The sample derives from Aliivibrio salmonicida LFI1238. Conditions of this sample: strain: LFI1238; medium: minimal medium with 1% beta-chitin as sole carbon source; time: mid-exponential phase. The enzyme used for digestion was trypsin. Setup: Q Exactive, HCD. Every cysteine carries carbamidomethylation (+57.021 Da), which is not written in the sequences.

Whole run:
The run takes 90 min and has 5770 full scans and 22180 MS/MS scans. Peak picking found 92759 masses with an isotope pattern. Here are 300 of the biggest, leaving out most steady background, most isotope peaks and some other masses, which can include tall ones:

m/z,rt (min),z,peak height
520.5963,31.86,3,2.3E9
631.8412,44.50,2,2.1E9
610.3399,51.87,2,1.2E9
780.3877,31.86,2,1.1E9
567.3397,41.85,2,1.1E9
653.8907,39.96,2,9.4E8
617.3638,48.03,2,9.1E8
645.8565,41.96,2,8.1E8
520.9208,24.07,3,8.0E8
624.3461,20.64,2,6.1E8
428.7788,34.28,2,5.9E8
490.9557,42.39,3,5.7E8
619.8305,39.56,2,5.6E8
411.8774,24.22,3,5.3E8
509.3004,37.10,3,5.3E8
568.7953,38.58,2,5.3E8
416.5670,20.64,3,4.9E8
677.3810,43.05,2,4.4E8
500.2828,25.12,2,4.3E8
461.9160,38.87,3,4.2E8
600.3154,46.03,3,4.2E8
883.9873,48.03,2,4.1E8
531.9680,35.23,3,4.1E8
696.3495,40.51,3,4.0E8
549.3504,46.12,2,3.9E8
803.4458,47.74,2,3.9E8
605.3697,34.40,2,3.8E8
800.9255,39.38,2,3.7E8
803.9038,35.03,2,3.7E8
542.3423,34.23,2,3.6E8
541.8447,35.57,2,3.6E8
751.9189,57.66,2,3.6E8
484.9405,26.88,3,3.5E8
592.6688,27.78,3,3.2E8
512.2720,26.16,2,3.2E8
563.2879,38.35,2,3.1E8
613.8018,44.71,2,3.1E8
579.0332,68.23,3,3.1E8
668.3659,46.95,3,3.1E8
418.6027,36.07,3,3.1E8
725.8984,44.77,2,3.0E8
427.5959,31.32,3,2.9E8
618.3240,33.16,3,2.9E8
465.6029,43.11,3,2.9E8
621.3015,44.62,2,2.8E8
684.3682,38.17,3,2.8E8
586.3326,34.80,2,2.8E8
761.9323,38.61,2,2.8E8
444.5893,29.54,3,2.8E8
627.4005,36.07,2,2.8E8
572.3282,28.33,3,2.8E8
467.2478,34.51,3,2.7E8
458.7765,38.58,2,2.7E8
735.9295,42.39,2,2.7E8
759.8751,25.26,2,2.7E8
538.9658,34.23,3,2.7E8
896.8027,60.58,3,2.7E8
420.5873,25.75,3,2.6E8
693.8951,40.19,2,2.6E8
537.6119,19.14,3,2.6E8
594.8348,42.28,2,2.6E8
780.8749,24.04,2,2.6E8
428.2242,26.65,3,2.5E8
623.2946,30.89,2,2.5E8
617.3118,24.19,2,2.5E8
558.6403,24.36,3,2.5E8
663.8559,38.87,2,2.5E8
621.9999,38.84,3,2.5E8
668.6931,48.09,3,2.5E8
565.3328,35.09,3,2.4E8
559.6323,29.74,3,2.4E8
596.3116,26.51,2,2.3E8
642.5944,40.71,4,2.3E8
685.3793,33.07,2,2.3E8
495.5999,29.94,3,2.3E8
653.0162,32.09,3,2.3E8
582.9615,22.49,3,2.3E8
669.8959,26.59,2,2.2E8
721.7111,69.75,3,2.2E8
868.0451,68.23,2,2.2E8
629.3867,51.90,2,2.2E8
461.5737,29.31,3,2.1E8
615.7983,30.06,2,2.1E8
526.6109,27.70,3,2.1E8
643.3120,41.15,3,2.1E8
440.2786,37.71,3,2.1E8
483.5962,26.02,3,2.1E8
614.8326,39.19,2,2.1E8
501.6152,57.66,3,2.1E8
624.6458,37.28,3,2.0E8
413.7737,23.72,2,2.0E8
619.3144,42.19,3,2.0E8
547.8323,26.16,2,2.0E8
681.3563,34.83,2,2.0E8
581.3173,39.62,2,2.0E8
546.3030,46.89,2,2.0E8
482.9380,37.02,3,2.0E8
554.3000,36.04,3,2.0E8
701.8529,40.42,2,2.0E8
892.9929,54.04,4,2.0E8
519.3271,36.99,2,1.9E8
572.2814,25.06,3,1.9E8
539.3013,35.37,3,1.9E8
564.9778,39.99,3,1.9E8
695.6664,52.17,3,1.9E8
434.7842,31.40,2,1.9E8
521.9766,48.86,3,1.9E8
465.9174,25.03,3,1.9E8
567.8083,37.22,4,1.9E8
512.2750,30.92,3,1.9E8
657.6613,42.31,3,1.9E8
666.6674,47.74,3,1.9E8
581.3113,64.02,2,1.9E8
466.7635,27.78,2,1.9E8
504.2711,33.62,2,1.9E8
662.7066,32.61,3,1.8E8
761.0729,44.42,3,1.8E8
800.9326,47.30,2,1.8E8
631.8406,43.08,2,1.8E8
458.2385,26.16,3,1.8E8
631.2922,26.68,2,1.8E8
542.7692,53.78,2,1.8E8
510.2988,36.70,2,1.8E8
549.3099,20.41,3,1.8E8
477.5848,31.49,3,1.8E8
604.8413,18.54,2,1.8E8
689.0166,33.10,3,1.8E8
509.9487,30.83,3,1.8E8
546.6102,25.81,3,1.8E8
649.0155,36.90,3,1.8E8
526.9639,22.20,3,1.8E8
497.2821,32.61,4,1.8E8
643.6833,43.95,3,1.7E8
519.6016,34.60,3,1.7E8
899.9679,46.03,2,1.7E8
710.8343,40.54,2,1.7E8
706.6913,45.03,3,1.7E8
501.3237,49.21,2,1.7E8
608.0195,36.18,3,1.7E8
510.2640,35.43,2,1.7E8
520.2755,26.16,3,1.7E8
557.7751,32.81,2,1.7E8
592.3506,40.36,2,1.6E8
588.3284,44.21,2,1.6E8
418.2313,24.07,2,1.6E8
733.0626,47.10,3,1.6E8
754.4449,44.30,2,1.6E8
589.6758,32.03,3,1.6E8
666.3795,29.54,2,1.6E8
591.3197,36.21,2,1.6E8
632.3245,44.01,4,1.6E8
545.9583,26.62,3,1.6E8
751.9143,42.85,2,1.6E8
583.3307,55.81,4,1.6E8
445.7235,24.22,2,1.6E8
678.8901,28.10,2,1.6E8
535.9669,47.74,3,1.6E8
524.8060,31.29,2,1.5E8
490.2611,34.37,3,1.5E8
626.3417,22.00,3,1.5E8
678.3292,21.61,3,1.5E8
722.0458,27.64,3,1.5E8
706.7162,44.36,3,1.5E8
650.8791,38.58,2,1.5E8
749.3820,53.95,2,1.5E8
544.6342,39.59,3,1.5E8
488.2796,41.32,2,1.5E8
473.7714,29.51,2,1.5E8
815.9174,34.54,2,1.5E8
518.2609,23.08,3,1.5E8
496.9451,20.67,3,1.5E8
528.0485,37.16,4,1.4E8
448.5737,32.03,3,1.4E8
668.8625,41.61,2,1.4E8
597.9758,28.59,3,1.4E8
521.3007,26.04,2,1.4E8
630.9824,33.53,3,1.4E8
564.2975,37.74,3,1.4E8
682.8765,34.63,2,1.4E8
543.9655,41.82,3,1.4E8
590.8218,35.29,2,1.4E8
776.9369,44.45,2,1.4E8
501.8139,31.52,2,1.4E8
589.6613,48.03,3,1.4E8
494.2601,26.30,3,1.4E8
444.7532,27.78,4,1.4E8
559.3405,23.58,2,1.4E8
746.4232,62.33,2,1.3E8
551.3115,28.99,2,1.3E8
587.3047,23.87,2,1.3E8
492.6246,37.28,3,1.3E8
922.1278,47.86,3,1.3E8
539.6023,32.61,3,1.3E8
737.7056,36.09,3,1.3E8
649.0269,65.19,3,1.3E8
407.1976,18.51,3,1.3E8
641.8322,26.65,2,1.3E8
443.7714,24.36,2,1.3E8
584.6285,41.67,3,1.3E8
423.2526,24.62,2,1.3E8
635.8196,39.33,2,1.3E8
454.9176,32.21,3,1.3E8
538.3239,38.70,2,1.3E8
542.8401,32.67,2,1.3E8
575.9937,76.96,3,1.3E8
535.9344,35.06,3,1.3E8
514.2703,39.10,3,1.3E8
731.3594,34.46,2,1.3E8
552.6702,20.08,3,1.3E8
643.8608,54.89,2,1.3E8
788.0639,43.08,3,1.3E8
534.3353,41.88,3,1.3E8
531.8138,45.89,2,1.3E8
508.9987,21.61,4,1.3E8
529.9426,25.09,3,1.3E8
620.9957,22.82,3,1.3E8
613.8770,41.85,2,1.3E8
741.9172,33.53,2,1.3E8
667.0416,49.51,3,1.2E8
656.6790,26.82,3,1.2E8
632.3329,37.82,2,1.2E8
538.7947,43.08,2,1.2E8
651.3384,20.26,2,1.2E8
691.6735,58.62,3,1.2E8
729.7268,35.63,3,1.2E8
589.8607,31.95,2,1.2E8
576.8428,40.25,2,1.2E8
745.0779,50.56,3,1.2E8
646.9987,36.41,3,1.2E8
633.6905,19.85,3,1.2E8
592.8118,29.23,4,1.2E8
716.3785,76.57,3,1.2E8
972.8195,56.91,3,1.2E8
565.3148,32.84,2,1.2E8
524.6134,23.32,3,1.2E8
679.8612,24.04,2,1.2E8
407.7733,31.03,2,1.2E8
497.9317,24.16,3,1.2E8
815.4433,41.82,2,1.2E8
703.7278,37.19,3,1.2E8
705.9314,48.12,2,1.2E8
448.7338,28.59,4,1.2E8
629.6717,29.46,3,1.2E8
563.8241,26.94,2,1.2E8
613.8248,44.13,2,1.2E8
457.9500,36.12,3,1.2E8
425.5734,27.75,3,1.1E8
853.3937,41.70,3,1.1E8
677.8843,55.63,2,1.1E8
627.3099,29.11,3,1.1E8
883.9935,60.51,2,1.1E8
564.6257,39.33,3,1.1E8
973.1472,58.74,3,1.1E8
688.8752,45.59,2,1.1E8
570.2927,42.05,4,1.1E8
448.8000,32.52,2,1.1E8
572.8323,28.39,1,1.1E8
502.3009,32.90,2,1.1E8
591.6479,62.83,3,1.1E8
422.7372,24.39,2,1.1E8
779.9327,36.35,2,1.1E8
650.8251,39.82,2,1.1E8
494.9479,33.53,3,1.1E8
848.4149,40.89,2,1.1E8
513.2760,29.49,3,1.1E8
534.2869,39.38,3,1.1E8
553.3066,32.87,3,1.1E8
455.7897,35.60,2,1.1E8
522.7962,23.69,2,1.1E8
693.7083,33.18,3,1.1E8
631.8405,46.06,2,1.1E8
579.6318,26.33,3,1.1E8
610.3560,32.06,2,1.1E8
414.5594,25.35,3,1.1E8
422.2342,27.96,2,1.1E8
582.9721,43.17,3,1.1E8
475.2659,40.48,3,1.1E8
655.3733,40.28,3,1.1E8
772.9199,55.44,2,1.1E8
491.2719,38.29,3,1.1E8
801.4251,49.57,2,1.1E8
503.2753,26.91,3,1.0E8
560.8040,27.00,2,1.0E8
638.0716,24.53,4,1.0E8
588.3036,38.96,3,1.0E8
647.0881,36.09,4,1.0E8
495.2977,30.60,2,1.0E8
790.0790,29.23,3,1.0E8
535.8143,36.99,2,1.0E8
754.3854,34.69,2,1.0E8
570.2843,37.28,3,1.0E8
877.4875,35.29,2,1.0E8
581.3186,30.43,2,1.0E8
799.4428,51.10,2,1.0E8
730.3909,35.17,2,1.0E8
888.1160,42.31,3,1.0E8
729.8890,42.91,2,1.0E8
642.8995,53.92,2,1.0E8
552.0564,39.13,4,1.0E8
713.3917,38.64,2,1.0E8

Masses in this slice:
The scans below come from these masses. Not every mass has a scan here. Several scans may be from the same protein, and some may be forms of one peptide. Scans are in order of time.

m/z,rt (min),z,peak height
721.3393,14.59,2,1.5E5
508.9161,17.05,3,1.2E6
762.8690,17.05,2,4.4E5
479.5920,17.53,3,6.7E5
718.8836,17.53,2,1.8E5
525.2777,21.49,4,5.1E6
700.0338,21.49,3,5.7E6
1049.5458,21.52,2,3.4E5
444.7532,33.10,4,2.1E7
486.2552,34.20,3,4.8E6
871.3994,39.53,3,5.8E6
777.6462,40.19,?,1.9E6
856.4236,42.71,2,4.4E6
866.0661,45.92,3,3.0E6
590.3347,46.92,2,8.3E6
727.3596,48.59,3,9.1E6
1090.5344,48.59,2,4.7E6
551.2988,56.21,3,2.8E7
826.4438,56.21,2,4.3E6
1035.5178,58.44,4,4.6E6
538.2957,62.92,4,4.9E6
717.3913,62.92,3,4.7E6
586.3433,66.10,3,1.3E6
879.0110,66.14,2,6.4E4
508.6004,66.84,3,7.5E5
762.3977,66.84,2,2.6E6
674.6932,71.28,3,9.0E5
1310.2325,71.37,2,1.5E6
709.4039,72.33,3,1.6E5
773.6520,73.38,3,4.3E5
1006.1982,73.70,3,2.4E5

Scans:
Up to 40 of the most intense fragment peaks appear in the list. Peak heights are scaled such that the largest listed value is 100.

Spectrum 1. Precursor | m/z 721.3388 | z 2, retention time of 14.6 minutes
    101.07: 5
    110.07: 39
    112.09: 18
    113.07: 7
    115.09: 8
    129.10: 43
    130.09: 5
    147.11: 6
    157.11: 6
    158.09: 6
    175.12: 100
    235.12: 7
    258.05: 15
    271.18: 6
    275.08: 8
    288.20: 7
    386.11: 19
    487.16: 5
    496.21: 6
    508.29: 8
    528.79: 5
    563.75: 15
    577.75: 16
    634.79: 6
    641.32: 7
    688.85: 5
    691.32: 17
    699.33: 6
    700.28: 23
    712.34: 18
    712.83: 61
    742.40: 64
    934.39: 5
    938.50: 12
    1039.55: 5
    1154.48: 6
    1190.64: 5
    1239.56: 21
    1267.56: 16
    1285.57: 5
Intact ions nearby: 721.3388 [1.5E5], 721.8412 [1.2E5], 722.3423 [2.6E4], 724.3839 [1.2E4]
Explained peaks:
Q immonium: 101.07
H immonium: 110.07
R-NH3 immonium: 112.09
y1-H2O: 157.11
y1-NH3: 158.09
y1: 175.12
int(PH): 235.12
b2: 258.05
y2-NH3: 271.18
y2: 288.20
b3: 386.11
b4: 487.16
b9++: 496.21
y4: 508.29
y9++: 528.79
b10++: 577.75
y11++: 641.32
b6: 700.28
parent-H2O++: 712.34
parent-NH3++: 712.83
y6: 742.40
b8: 934.39
y8-NH3: 938.50
y9-NH3: 1039.55
b10: 1154.48
a11: 1239.56
b11: 1267.56
Hits: {"CN(-17.03)QTGRPHGYLR": 0.40, "CNQ(-17.03)TGRPHGYLR": 0.35}
From: Small ribosomal subunit protein uS14 (rpsN, B6EPT8), if the peptide is right

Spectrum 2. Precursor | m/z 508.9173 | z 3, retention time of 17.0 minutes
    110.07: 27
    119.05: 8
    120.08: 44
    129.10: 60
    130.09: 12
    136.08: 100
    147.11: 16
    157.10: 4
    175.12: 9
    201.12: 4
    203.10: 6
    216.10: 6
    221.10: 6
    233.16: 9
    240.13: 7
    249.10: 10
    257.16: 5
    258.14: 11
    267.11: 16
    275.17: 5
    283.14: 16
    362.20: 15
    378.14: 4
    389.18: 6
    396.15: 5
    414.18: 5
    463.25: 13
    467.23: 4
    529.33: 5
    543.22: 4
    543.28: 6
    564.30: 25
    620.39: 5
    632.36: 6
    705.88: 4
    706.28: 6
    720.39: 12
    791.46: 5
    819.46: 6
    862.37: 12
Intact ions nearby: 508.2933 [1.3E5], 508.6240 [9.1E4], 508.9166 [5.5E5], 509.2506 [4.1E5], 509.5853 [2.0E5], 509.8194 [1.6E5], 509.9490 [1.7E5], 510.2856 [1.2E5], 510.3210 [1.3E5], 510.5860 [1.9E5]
Explained peaks:
H immonium: 110.07
F immonium: 120.08
y1-H2O: 129.10
y1-NH3: 130.09
Y immonium: 136.08
y1: 147.11
int(VG): 157.10
int(VT): 201.12
int(TT): 203.10
int(SQ): 216.10
int(EH-H2O): 249.10
y2-H2O: 257.16
y2-NH3: 258.14
int(EH): 267.11
y2: 275.17
a2: 283.14
y3: 362.20
int(EHE-H2O): 378.14
int(EHE): 396.15
int(FEH): 414.18
y4: 463.25
int(FEHE): 543.22
y10++: 543.28
y5: 564.30
b5: 706.28
y7: 720.39
y8: 819.46
b7: 862.37
Hits: {"YFEHEVGVTTSQK": 0.99}
From: Membrane associated secretion system protein (tadG, B6ER02)

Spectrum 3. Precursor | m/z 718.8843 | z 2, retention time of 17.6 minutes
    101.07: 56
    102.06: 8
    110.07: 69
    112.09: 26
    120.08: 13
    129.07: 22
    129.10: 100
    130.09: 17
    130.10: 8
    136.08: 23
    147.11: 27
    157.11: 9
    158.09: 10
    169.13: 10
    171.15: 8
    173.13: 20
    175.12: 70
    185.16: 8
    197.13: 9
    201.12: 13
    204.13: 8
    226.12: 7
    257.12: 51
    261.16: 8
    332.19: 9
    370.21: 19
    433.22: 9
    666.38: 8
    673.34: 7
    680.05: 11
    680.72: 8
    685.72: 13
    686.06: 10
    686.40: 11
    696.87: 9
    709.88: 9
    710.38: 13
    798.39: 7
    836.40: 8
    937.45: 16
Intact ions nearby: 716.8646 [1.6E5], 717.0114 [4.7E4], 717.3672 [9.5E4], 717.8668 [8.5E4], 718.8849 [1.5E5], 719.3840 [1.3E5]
Explained peaks:
a2: 101.07
R-NH3 immonium: 112.09
b2: 129.07
Y immonium: 136.08
y1-H2O: 157.11
y1-NH3: 158.09
y1: 175.12
b3: 257.12
b4: 370.21
y6-NH3: 673.34
parent-H2O++: 709.88
parent-NH3++: 710.38
y7-NH3: 836.40
y8-NH3: 937.45
Hits: {"GAQLLTYGTNSRR": 0.90}
From: Membrane associated secretion system protein (tadG, B6ER02)

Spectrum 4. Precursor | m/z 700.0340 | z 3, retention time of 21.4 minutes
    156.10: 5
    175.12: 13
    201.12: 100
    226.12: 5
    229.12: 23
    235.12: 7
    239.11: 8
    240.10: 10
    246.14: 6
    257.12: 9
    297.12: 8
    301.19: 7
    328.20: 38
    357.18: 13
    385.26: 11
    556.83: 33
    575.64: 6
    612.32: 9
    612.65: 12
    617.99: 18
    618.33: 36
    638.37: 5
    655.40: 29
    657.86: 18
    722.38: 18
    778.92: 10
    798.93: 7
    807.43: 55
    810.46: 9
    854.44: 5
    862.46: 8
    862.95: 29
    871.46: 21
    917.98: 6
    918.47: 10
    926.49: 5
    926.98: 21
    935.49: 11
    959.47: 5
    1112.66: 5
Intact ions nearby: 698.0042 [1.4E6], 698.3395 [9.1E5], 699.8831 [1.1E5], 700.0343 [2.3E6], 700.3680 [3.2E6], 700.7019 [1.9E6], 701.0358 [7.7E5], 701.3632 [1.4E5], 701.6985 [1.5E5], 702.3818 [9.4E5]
Explained peaks:
y1: 175.12
a2: 201.12
b2: 229.12
int(QQ): 257.12
y5++: 328.20
b3: 357.18
y3: 385.26
y9++: 556.83
y5-NH3: 638.37
y5: 655.40
y11++: 657.86
y12++: 722.38
y13++: 778.92
y14-NH3++: 798.93
y14++: 807.43
y15-H2O++: 862.46
y15-NH3++: 862.95
y15++: 871.46
y16-H2O++: 926.49
y16-NH3++: 926.98
y16++: 935.49
y9: 1112.66
Hits: {"DIQQGLESDKTLDNRPIR": 0.99}
From: Membrane associated secretion system protein (tadG, B6ER02)

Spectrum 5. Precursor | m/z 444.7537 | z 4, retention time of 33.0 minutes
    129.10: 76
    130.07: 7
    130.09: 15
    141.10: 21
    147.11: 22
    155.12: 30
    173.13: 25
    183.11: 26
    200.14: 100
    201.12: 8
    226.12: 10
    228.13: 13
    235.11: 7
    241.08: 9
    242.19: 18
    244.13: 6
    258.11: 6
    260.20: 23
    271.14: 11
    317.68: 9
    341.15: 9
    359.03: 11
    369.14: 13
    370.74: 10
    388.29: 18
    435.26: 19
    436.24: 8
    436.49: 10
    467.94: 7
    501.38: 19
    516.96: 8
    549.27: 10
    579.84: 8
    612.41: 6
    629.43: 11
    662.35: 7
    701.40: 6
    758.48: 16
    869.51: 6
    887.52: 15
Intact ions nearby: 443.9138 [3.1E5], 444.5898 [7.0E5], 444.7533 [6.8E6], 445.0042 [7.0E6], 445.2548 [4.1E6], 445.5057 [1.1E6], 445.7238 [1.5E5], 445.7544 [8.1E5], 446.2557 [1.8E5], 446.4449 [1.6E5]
Explained peaks: no assignments
Hits: none found

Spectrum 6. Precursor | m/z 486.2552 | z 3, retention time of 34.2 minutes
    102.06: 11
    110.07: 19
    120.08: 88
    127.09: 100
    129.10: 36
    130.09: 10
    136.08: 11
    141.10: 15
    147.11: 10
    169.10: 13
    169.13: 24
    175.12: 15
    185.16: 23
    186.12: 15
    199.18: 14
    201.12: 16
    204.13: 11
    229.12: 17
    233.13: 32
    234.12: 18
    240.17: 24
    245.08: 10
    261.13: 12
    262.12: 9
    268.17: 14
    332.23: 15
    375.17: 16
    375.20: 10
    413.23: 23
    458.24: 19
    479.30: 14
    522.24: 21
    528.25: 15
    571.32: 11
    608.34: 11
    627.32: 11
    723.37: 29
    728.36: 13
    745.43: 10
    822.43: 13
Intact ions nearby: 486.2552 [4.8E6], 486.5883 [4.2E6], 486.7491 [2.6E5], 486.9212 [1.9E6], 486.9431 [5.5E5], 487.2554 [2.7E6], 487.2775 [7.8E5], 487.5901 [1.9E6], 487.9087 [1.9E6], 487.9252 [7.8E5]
Explained peaks: no assignments
Hits: none found

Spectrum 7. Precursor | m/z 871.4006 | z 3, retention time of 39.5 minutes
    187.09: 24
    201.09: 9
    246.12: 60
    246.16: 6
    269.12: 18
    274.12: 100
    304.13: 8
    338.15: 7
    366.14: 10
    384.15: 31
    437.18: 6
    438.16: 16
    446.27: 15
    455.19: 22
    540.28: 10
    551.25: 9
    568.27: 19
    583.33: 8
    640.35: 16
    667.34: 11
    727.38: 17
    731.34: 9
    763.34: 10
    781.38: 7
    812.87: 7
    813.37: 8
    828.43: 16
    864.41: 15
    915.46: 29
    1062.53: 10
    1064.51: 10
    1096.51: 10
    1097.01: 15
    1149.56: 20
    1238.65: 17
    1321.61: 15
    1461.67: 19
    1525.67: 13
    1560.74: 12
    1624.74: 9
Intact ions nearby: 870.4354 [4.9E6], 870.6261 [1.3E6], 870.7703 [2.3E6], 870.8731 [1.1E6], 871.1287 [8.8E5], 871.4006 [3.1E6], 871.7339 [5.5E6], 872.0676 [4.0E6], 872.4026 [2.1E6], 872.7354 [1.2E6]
Explained peaks:
a2: 246.12
y2: 246.16
int(PGN): 269.12
b2: 274.12
int(PGND): 384.15
y4: 446.27
int(PGNDA): 455.19
int(PGNDAI): 568.27
y5: 583.33
y6: 640.35
y7: 727.38
y22+++: 731.34
y15++: 763.34
y16++: 812.87
y16++ isotope: 813.37
y8: 828.43
y9: 915.46
y10: 1062.53
y22-CH4SO++: 1064.51
y22++: 1096.51
y22++ isotope: 1097.01
y11: 1149.56
y13: 1321.61
y15-CH4SO: 1461.67
y15: 1525.67
y16-CH4SO: 1560.74
y16: 1624.74
Hits: {"SWFPGNDAIVGM(+15.99)GDSFSTSGHSLAR": 0.99}
From: Membrane associated secretion system protein (tadG, B6ER02)

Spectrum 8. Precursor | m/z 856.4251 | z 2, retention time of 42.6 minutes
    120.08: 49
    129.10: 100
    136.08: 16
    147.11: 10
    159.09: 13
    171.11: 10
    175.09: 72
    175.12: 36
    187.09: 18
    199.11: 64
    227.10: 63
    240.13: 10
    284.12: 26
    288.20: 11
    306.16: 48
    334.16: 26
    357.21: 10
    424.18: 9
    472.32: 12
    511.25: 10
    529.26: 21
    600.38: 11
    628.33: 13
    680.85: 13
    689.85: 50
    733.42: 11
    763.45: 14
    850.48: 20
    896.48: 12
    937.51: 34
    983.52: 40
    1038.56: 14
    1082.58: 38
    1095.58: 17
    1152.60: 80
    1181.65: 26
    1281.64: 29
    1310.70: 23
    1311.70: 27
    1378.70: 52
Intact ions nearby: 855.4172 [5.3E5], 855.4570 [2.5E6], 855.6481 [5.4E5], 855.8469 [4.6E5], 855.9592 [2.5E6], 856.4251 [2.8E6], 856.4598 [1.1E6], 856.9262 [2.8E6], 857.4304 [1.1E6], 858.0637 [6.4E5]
Explained peaks:
F immonium: 120.08
Y immonium: 136.08
W immonium: 159.09
y1: 175.12
int(PE-CO): 199.11
int(PE): 227.10
int(PEG): 284.12
y2: 288.20
a2: 306.16
b2: 334.16
y4: 472.32
y5: 600.38
y13-H2O++: 680.85
y13++: 689.85
y6: 763.45
y7: 850.48
y8: 937.51
y9: 1038.56
y10: 1095.58
y11: 1152.60
y12: 1281.64
y13: 1378.70
Hits: {"FWPEGGTSSYQALIR": 0.99}
From: Membrane associated secretion system protein (tadG, B6ER02)
Another precursor seems to contribute: DGVKEVVSYTLSLSGR, 2+, precursor 855.46. Ions: b5 529.26, b6 628.33, y7 733.42, y8 896.48, y9 983.52, y10 1082.58, y11 1181.65, y12 1310.70

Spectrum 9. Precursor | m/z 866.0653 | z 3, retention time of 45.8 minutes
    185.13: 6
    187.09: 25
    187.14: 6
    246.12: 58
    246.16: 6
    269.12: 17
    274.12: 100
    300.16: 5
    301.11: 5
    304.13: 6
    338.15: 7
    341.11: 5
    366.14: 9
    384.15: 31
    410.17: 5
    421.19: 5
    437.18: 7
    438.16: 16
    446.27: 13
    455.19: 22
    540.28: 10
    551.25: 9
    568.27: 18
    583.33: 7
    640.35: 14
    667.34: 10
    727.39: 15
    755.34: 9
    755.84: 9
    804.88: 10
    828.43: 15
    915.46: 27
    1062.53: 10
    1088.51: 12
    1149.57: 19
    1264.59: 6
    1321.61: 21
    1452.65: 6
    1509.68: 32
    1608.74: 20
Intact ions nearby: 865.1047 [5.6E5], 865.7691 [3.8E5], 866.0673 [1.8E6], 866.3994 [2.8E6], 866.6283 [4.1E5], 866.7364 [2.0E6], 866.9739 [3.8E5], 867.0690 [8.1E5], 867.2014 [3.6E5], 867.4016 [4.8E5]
Compared with scan 7, the neutral mass is about 16.01 Da lighter. The peaks in common include that scan's y5, y6, y7, y8, y9, y10, y11 and y13. Moved by the same mass, divided by the ion's charge: that scan's y15 to 1509.68, y15++ to 755.34, y16 to 1608.74, y16++ to 804.88, y22++ to 1088.51.
Explained peaks:
int(AI): 185.13
a2: 246.12
y2: 246.16
int(PGN): 269.12
b2: 274.12
int(DAI): 300.16
int(NDA): 301.11
int(PGND): 384.15
b3: 421.19
y4: 446.27
int(PGNDA): 455.19
int(PGNDAI): 568.27
y5: 583.33
y6: 640.35
y7: 727.39
y15++: 755.34
y15++ isotope: 755.84
y16++: 804.88
y8: 828.43
y9: 915.46
y10: 1062.53
y22++: 1088.51
y11: 1149.57
y12: 1264.59
y13: 1321.61
y14: 1452.65
y15: 1509.68
y16: 1608.74
Hits: {"SWFPGNDAIVGMGDSFSTSGHSLAR": 0.99}
From: Membrane associated secretion system protein (tadG, B6ER02)

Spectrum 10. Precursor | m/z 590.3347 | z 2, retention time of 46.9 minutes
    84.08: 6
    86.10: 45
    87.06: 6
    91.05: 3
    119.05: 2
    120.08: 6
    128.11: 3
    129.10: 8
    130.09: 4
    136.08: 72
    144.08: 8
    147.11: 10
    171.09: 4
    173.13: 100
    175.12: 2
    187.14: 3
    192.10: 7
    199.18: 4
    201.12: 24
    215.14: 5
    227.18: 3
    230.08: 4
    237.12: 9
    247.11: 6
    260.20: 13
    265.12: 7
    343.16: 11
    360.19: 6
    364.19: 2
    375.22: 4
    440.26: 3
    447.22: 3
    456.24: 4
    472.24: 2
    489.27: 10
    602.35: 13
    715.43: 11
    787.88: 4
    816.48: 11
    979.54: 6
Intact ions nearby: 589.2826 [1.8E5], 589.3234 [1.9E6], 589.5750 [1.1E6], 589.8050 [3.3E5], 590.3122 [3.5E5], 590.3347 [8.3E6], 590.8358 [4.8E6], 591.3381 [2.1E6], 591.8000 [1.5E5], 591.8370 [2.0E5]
Explained peaks:
K-NH3 immonium: 84.08
L/I immonium: 86.10
N immonium: 87.06
y1-H2O: 129.10
y1-NH3: 130.09
Y immonium: 136.08
y1: 147.11
a2: 173.13
int(TL-CO): 187.14
int(LI-CO): 199.18
b2: 201.12
int(TL): 215.14
int(LI): 227.18
int(ND): 230.08
int(YT-CO): 237.12
int(YT-H2O): 247.11
y2: 260.20
int(YT): 265.12
int(IND): 343.16
b3: 364.19
y3: 375.22
b4-H2O: 447.22
int(LIND): 456.24
y4-NH3: 472.24
y4: 489.27
y5: 602.35
y6: 715.43
y7: 816.48
y8: 979.54
Hits: {"SLYTLINDLK": 0.99}
From: Uncharacterized protein (VSAL_p320_22, B6ET64)

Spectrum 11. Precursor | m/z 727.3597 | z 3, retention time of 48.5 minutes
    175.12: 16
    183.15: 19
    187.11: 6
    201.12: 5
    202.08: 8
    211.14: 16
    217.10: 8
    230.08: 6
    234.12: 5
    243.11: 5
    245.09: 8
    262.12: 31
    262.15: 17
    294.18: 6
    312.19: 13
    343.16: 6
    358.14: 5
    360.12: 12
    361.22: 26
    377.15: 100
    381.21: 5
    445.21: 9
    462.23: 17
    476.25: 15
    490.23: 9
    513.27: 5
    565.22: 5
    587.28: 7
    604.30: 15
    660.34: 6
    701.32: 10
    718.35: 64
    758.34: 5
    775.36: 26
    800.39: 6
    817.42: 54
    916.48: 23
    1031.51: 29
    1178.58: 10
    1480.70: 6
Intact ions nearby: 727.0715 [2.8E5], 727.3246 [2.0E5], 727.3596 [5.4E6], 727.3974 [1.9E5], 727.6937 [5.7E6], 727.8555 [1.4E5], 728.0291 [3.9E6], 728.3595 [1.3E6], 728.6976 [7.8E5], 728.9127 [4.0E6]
Explained peaks:
y1: 175.12
int(IP-CO): 183.15
int(VS): 187.11
int(SN): 202.08
int(IP): 211.14
int(ND): 230.08
a2: 234.12
int(NQ): 243.11
b2-NH3: 245.09
b2: 262.12
y2: 262.15
int(PLT-H2O): 294.18
int(PLT): 312.19
int(NDI): 343.16
int(NQD): 358.14
b3-NH3: 360.12
y3: 361.22
b3: 377.15
a4: 462.23
y4: 476.25
b4: 490.23
int(PLTSN): 513.27
b5: 587.28
y5: 604.30
int(PLTSNF): 660.34
y6-NH3: 701.32
y6: 718.35
y7-NH3: 800.39
y7: 817.42
y8: 916.48
y9: 1031.51
y10: 1178.58
y13: 1480.70
Hits: {"FNDIPLTSNFDVVNQDVSR": 0.99}
From: Membrane associated secretion system protein (tadG, B6ER02)

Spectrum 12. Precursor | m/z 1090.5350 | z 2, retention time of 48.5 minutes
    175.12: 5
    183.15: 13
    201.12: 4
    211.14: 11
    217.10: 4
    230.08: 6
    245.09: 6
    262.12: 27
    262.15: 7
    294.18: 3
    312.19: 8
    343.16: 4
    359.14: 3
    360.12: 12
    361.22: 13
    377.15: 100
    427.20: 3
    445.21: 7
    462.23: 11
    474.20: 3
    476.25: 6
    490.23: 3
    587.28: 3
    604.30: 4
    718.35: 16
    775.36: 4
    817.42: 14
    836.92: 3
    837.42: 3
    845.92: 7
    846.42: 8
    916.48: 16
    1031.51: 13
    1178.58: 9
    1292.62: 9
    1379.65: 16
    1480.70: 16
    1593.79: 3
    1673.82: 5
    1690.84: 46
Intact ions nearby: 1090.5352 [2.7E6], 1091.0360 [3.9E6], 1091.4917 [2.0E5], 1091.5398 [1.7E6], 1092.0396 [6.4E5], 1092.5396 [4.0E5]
The same neutral mass as scan 11, at another charge and at about the same time. Shared peaks include scan 11's y4, y5, y6, y7, y8, y9, y10 and y13.
Explained peaks:
y1: 175.12
int(IP-CO): 183.15
int(IP): 211.14
int(ND): 230.08
b2-NH3: 245.09
b2: 262.12
y2: 262.15
int(PLT-H2O): 294.18
int(PLT): 312.19
int(NDI): 343.16
b3-H2O: 359.14
b3-NH3: 360.12
y3: 361.22
b3: 377.15
a4: 462.23
y4: 476.25
b4: 490.23
b5: 587.28
y5: 604.30
y6: 718.35
y7: 817.42
y15-H2O++: 836.92
y15-NH3++: 837.42
y15++: 845.92
y15++ isotope: 846.42
y8: 916.48
y9: 1031.51
y10: 1178.58
y11: 1292.62
y12: 1379.65
y13: 1480.70
y14: 1593.79
y15-NH3: 1673.82
y15: 1690.84
Hits: {"FNDIPLTSNFDVVNQDVSR": 0.99}
From: Membrane associated secretion system protein (tadG, B6ER02)

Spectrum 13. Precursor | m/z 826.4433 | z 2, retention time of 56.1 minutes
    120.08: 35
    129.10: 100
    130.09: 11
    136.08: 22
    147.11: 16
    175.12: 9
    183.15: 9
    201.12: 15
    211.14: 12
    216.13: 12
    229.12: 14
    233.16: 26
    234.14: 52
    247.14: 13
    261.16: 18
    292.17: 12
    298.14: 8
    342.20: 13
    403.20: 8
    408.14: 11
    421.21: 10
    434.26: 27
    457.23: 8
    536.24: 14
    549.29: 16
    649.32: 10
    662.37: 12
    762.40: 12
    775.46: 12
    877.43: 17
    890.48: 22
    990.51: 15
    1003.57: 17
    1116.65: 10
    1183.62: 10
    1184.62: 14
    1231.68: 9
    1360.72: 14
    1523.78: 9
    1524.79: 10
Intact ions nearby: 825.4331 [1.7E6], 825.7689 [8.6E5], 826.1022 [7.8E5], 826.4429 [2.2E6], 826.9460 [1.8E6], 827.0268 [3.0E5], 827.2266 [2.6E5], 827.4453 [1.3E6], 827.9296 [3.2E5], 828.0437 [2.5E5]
Explained peaks:
y1-H2O: 129.10
y1-NH3: 130.09
Y immonium: 136.08
y1: 147.11
int(SI): 201.12
y2-H2O: 216.13
int(DL): 229.12
y2: 234.14
b2: 292.17
int(DLI): 342.20
b3-H2O: 403.20
int(YED): 408.14
b3: 421.21
y4: 434.26
int(DLID): 457.23
b4: 536.24
y5: 549.29
b5: 649.32
y6: 662.37
b6: 762.40
y7: 775.46
b7: 877.43
y8: 890.48
b8: 990.51
y9: 1003.57
y10: 1116.65
y11: 1231.68
y12: 1360.72
y13: 1523.78
y13 isotope: 1524.79
Hits: {"KYEDLIDIIDSISK": 0.99}
From: Membrane associated secretion system protein (tadG, B6ER02)

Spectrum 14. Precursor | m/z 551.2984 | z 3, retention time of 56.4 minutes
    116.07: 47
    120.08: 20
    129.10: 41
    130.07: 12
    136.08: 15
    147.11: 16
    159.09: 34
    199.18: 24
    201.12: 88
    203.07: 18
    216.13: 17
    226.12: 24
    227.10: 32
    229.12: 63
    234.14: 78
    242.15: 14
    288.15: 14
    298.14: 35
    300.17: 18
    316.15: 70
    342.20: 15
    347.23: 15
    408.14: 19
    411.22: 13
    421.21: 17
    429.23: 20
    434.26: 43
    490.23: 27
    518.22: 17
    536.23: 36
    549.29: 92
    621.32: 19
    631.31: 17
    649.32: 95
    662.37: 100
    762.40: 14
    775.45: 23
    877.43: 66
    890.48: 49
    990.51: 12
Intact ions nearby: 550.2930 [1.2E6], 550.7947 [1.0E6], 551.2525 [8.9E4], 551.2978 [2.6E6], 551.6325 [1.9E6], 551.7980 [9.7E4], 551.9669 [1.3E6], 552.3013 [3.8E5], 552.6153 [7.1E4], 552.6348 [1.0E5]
Same neutral mass as scan 13, at another charge and at about the same time. Shared peaks include that scan's b8, y1, y2, y4, y5, y6, y7 and y8.
Explained peaks:
y1-H2O: 129.10
Y immonium: 136.08
y1: 147.11
int(SI): 201.12
int(DS): 203.07
y2-H2O: 216.13
int(DL): 229.12
y2: 234.14
int(SIS): 288.15
int(IDS-H2O): 298.14
int(IDS): 316.15
int(DLI): 342.20
y3: 347.23
int(YED): 408.14
b3: 421.21
int(IIDS): 429.23
y4: 434.26
b4-H2O: 518.22
b4: 536.23
y5: 549.29
a5: 621.32
b5-H2O: 631.31
b5: 649.32
y6: 662.37
b6: 762.40
y7: 775.45
b7: 877.43
y8: 890.48
b8: 990.51
Hits: {"KYEDLIDIIDSISK": 0.99}
From: Membrane associated secretion system protein (tadG, B6ER02)

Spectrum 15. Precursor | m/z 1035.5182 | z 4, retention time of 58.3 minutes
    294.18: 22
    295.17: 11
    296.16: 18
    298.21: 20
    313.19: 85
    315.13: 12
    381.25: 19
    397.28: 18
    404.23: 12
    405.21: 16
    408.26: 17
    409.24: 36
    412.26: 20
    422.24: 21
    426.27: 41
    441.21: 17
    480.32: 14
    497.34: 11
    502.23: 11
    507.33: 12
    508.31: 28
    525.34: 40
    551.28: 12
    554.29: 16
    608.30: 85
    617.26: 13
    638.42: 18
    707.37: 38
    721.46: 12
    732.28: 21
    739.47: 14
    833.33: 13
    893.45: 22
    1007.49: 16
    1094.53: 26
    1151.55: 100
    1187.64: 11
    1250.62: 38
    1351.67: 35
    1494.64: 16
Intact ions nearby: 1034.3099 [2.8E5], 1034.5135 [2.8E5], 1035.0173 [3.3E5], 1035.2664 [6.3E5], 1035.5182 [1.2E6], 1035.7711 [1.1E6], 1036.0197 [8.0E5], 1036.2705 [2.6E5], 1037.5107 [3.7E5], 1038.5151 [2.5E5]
Explained peaks: no assignments
Hits: unidentified

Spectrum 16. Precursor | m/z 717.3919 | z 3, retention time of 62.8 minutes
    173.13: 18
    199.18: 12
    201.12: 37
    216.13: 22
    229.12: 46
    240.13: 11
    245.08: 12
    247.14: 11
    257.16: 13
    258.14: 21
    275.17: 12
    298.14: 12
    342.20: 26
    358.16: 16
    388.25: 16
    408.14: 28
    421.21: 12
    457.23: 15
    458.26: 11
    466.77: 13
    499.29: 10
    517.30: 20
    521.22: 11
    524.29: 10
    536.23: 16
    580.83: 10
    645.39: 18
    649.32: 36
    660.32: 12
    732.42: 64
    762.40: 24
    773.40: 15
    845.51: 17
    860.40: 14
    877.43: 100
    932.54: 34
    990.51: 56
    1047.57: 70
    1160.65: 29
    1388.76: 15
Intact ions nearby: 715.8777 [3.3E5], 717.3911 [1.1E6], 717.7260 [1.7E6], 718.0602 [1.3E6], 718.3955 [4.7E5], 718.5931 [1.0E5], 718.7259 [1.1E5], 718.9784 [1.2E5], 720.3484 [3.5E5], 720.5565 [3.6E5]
Relative to scan 14, the neutral mass is about 498.28 Da heavier. Shared peaks include that scan's b3, b4, b5, b6, b7 and b8. Moved by the same mass: that scan's y1 to 645.39 (y5 here), y2 to 732.42 (y6 here), y3 to 845.51 (y7 here), y4 to 932.54 (y8 here), y5 to 1047.57 (y9 here).
Explained peaks:
int(SI-CO): 173.13
int(SI): 201.12
int(SK): 216.13
int(DL): 229.12
int(ED): 245.08
y2-H2O: 257.16
y2-NH3: 258.14
y2: 275.17
int(DLI): 342.20
int(EDL): 358.16
y3: 388.25
int(YED): 408.14
b3: 421.21
int(DLID): 457.23
y8-NH3++: 458.26
y8++: 466.77
y4-H2O: 499.29
y4: 517.30
int(YEDL): 521.22
y9++: 524.29
b4: 536.23
y10++: 580.83
y5: 645.39
b5: 649.32
y6: 732.42
b6: 762.40
y7: 845.51
b7-NH3: 860.40
b7: 877.43
y8: 932.54
b8: 990.51
y9: 1047.57
y10: 1160.65
y12: 1388.76
Hits: {"KYEDLIDIIDSISKELQK": 0.99}
From: Membrane associated secretion system protein (tadG, B6ER02)

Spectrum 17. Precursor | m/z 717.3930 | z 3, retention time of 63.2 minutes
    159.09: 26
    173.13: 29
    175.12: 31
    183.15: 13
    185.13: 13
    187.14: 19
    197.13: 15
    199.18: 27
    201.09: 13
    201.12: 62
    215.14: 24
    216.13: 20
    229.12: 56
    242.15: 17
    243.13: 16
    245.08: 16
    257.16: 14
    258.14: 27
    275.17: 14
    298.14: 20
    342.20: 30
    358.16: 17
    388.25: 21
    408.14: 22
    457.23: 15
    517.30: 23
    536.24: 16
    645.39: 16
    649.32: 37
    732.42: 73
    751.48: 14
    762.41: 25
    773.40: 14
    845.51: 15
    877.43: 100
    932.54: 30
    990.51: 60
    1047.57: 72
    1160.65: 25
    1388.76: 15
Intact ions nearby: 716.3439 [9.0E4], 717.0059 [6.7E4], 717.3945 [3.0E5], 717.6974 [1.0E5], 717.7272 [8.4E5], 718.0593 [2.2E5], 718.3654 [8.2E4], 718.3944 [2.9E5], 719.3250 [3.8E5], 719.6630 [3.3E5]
Same precursor as scan 16 and at about the same time. Shared peaks include that scan's y4, y5, y6, y7, y8, y9, y10 and y12.
Explained peaks:
int(SI-CO): 173.13
int(SI): 201.12
int(EL-CO): 215.14
int(SK): 216.13
int(DL): 229.12
int(LQ): 242.15
int(EL): 243.13
int(ED): 245.08
y2-H2O: 257.16
y2-NH3: 258.14
y2: 275.17
int(DLI): 342.20
int(EDL): 358.16
y3: 388.25
int(YED): 408.14
int(DLID): 457.23
y4: 517.30
b4: 536.24
y5: 645.39
b5: 649.32
y6: 732.42
b6: 762.41
y7: 845.51
b7: 877.43
y8: 932.54
b8: 990.51
y9: 1047.57
y10: 1160.65
y12: 1388.76
Hits: {"KYEDLIDIIDSISKELQK": 0.99}
From: Membrane associated secretion system protein (tadG, B6ER02)

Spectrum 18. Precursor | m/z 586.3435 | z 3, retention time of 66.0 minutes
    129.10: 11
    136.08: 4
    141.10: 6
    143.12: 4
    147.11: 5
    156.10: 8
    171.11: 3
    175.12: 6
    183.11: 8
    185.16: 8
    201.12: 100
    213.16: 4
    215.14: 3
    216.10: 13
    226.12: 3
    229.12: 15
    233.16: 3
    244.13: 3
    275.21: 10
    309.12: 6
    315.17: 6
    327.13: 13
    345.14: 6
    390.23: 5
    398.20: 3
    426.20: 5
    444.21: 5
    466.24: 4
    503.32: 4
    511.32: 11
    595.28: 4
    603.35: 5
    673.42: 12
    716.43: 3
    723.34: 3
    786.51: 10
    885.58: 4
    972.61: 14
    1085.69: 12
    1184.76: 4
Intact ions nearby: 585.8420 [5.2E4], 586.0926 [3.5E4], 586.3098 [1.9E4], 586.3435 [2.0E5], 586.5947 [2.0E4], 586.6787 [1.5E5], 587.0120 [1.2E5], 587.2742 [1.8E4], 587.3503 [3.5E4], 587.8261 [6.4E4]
Explained peaks:
y1-H2O: 129.10
int(IG-CO): 143.12
y1: 147.11
int(IG): 171.11
int(VL-CO): 185.16
a2: 201.12
int(VL): 213.16
int(SQ): 216.10
b2: 229.12
int(DK): 244.13
y2: 275.21
int(SQV): 315.17
int(ESQ-H2O): 327.13
int(ESQ): 345.14
y3: 390.23
int(ESQV): 444.21
y4: 503.32
y6: 673.42
y7: 786.51
y8: 885.58
y9: 972.61
y10: 1085.69
y11: 1184.76
Hits: {"DIESQVLSVIGLIDKK": 0.90}
From: Uncharacterized protein (VSAL_II0815, B6ES83)

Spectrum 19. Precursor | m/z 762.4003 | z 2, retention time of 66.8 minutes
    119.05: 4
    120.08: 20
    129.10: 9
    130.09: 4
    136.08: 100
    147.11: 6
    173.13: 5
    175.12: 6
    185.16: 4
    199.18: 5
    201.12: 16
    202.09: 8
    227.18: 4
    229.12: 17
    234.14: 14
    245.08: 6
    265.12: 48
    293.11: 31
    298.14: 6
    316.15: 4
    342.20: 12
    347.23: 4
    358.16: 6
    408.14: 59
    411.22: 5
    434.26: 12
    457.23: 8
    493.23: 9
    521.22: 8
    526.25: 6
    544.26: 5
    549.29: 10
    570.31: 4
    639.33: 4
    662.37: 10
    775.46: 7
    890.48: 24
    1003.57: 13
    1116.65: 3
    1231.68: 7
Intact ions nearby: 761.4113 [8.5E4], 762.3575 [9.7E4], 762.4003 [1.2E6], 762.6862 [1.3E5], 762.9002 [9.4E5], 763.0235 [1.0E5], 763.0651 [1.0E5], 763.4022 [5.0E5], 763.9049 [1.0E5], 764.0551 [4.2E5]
Against scan 13, this peptide measures about 128.09 Da lighter. Shared peaks include scan 13's y4, y5, y6, y7, y8, y9, y10 and y11. Shifted by that mass: scan 13's b4 to 408.14 (b3 here), b5 to 521.22 (b4 here).
Explained peaks:
y1-H2O: 129.10
y1-NH3: 130.09
Y immonium: 136.08
y1: 147.11
int(SI-CO): 173.13
int(LI-CO): 199.18
int(SI): 201.12
int(LI): 227.18
int(DL): 229.12
y2: 234.14
int(ED): 245.08
a2: 265.12
b2: 293.11
int(IDS-H2O): 298.14
int(IDS): 316.15
int(DLI): 342.20
y3: 347.23
int(EDL): 358.16
b3: 408.14
y4: 434.26
int(DLID): 457.23
a4: 493.23
b4: 521.22
y5: 549.29
y6: 662.37
y7: 775.46
y8: 890.48
y9: 1003.57
y10: 1116.65
y11: 1231.68
Hits: {"YEDLIDIIDSISK": 0.90}
From: Membrane associated secretion system protein (tadG, B6ER02)

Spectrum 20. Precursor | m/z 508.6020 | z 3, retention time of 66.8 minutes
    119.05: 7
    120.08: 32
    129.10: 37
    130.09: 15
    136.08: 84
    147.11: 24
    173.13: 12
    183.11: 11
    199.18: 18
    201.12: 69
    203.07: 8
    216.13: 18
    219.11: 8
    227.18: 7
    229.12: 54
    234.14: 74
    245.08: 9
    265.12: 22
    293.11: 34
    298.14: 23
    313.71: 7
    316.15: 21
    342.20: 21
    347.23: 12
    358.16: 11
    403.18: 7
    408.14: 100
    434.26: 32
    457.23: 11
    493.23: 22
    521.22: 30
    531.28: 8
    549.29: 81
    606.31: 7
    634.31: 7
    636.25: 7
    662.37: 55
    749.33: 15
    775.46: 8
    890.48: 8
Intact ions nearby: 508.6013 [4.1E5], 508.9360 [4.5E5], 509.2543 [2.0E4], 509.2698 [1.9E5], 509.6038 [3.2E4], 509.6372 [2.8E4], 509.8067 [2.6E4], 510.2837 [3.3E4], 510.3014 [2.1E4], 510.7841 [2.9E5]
Same neutral mass as scan 19, at another charge and at about the same time. The peaks in common include that scan's y1, y2, y3, y4, y5, y6, y7 and y8.
Explained peaks:
y1-H2O: 129.10
y1-NH3: 130.09
Y immonium: 136.08
y1: 147.11
int(SI-CO): 173.13
int(SI-H2O): 183.11
int(LI-CO): 199.18
int(SI): 201.12
int(DS): 203.07
y2-H2O: 216.13
int(LI): 227.18
int(DL): 229.12
y2: 234.14
int(ED): 245.08
a2: 265.12
b2: 293.11
int(IDS-H2O): 298.14
int(IDS): 316.15
int(DLI): 342.20
y3: 347.23
int(EDL): 358.16
int(DSIS): 403.18
b3: 408.14
y4: 434.26
int(DLID): 457.23
a4: 493.23
b4: 521.22
y5-H2O: 531.28
y5: 549.29
a5: 606.31
b5: 634.31
y6: 662.37
b6: 749.33
y7: 775.46
y8: 890.48
Hits: {"YEDLIDIIDSISK": 0.99}
From: Membrane associated secretion system protein (tadG, B6ER02)

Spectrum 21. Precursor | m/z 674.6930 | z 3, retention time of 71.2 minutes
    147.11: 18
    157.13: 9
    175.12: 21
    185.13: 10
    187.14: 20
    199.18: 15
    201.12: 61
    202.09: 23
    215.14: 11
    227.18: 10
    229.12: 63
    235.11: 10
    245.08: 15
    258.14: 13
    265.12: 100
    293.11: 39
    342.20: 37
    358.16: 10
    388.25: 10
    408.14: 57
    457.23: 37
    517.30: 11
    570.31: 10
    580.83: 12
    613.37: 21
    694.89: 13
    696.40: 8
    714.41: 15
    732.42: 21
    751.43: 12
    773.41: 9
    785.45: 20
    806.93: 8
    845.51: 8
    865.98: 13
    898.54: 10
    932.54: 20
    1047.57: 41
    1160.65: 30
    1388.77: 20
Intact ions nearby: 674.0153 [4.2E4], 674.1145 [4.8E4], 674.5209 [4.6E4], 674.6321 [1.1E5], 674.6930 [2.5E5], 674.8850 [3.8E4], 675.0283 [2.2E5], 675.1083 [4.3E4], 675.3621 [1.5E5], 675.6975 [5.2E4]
Compared with scan 16, this peptide measures about 128.10 Da lighter. The peaks in common include that scan's y4, y6, y7, y8, y9, y10, y10++ and y12. Shifted by that mass: scan 16's b3 to 293.11 (b2 here), b4 to 408.14 (b3 here).
Explained peaks:
y1: 147.11
int(LI-CO): 199.18
int(SI): 201.12
int(LI): 227.18
int(DL): 229.12
int(ED): 245.08
y2-NH3: 258.14
a2: 265.12
b2: 293.11
int(DLI): 342.20
int(EDL): 358.16
y3: 388.25
b3: 408.14
int(DLID): 457.23
y4: 517.30
y10++: 580.83
y12++: 694.89
y6-H2O: 714.41
y6: 732.42
y13++: 751.43
y7: 845.51
y8: 932.54
y9: 1047.57
y10: 1160.65
y12: 1388.77
Hits: {"YEDLIDIIDSISKELQK": 0.99}
From: Membrane associated secretion system protein (tadG, B6ER02)

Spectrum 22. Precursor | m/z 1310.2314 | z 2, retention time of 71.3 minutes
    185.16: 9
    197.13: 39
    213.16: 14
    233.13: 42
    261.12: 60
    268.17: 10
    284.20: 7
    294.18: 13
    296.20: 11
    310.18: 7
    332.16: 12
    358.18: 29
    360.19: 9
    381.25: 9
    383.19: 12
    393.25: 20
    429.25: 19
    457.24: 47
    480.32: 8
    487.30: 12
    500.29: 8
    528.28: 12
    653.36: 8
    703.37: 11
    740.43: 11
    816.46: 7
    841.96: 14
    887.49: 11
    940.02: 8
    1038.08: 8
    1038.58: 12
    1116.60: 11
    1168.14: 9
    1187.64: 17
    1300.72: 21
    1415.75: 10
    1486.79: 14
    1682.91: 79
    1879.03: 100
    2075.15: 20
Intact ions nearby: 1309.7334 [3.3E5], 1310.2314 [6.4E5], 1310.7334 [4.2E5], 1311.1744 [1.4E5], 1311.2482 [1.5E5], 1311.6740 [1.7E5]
Explained peaks: no assignments
Hits: no confident match

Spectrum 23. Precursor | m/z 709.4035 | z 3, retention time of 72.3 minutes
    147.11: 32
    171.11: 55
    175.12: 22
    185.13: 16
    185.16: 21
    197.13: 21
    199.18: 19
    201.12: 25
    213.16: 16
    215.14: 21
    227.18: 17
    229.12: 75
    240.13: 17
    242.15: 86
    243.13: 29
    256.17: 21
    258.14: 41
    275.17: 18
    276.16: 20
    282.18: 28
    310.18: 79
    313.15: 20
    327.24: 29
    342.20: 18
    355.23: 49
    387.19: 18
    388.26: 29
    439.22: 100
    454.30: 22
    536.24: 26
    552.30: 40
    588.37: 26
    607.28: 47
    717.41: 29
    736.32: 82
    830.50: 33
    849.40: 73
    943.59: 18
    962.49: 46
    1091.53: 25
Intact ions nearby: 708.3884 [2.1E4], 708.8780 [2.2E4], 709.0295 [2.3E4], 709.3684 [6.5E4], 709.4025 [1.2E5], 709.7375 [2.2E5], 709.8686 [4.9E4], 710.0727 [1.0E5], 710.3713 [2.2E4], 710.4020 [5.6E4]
Explained peaks:
y1: 147.11
b2: 171.11
b3: 242.15
int(AAL): 256.17
y2-NH3: 258.14
y2: 275.17
int(PSQ): 313.15
a4: 327.24
b4: 355.23
y3: 388.26
b5: 454.30
y5: 588.37
y6: 717.41
y7: 830.50
y8: 943.59
Hits: {"VAALVSPSQMAQLLETVLQK": 0.99}
From: Type IV pilus, mannose-sensitive hemagglutinin D (MSHJ) (mshJ, B6EM71)

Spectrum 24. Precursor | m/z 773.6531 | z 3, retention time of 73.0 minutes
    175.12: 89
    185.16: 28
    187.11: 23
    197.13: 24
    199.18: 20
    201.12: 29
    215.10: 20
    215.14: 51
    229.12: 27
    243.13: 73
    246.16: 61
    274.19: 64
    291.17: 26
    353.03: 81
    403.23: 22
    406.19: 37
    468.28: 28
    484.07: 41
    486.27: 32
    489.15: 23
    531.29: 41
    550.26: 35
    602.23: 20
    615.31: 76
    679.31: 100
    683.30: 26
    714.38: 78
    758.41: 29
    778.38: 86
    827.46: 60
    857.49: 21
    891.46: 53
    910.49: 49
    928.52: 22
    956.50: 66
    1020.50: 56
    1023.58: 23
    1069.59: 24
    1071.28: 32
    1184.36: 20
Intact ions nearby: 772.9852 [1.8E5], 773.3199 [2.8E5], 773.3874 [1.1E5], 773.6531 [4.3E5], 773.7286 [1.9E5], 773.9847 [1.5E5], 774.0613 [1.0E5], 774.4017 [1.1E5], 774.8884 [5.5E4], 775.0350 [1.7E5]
Explained peaks: no assignments
Hits: no peptide assigned

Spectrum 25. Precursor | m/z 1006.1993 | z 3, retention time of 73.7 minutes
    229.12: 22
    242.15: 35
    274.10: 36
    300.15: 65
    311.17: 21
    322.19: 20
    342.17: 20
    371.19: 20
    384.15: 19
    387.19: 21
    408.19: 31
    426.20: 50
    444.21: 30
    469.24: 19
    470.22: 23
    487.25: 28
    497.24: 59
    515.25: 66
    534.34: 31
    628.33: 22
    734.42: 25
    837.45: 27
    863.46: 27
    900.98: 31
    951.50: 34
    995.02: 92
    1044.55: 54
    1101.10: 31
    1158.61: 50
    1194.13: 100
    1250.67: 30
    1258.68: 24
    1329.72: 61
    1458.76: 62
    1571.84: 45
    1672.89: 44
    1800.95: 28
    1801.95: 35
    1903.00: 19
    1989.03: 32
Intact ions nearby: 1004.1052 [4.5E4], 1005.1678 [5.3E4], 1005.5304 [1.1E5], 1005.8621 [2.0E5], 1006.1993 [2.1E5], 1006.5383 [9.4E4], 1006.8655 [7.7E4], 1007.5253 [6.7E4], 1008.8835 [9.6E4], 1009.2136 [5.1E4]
Explained peaks: no assignments
Hits: none found

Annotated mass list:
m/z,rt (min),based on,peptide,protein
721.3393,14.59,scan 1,CN(-17.03)QTGRPHGYLR (only a guess),"rpsN, if the peptide is right"
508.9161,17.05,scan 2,YFEHEVGVTTSQK,tadG
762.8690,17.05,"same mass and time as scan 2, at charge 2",YFEHEVGVTTSQK,tadG
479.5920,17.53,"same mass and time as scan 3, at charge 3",GAQLLTYGTNSRR,tadG
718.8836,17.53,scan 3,GAQLLTYGTNSRR,tadG
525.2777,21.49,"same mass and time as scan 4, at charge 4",DIQQGLESDKTLDNRPIR,tadG
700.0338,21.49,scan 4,DIQQGLESDKTLDNRPIR,tadG
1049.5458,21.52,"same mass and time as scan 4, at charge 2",DIQQGLESDKTLDNRPIR,tadG
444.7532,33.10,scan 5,no label,-
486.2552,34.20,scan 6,no label,-
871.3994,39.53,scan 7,SWFPGNDAIVGM(+15.99)GDSFSTSGHSLAR,tadG
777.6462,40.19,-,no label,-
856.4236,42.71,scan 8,FWPEGGTSSYQALIR,tadG
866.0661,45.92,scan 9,SWFPGNDAIVGMGDSFSTSGHSLAR,tadG
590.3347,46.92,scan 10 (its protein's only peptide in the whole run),SLYTLINDLK,Uncharacterized protein (B6ET64) (rests on one peptide)
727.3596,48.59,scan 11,FNDIPLTSNFDVVNQDVSR,tadG
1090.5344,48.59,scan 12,FNDIPLTSNFDVVNQDVSR,tadG
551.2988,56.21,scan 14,KYEDLIDIIDSISK,tadG
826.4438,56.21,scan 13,KYEDLIDIIDSISK,tadG
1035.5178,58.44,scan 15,no label,-
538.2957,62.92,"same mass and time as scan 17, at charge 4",KYEDLIDIIDSISKELQK,tadG
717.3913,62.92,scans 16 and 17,KYEDLIDIIDSISKELQK,tadG
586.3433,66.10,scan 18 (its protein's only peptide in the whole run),DIESQVLSVIGLIDKK,Uncharacterized protein (B6ES83) (rests on one peptide)
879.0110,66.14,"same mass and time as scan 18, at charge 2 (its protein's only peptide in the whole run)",DIESQVLSVIGLIDKK,Uncharacterized protein (B6ES83) (rests on one peptide)
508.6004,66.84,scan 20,YEDLIDIIDSISK,tadG
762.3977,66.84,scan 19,YEDLIDIIDSISK,tadG
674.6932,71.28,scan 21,YEDLIDIIDSISKELQK,tadG
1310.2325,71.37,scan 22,no label,-
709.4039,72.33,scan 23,VAALVSPSQMAQLLETVLQK,mshJ
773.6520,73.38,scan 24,no label,-
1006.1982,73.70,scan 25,no label,-

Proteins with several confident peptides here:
- Scans 2, 3, 4, 7, 8, 9, 11, 12, 13, 14, 16, 17, 19, 20 and 21: 10 peptides of Membrane associated secretion system protein (tadG, B6ER02). These scans cover residues 118-155, 184-201, 280-326 and 353-370 of its 422 residues.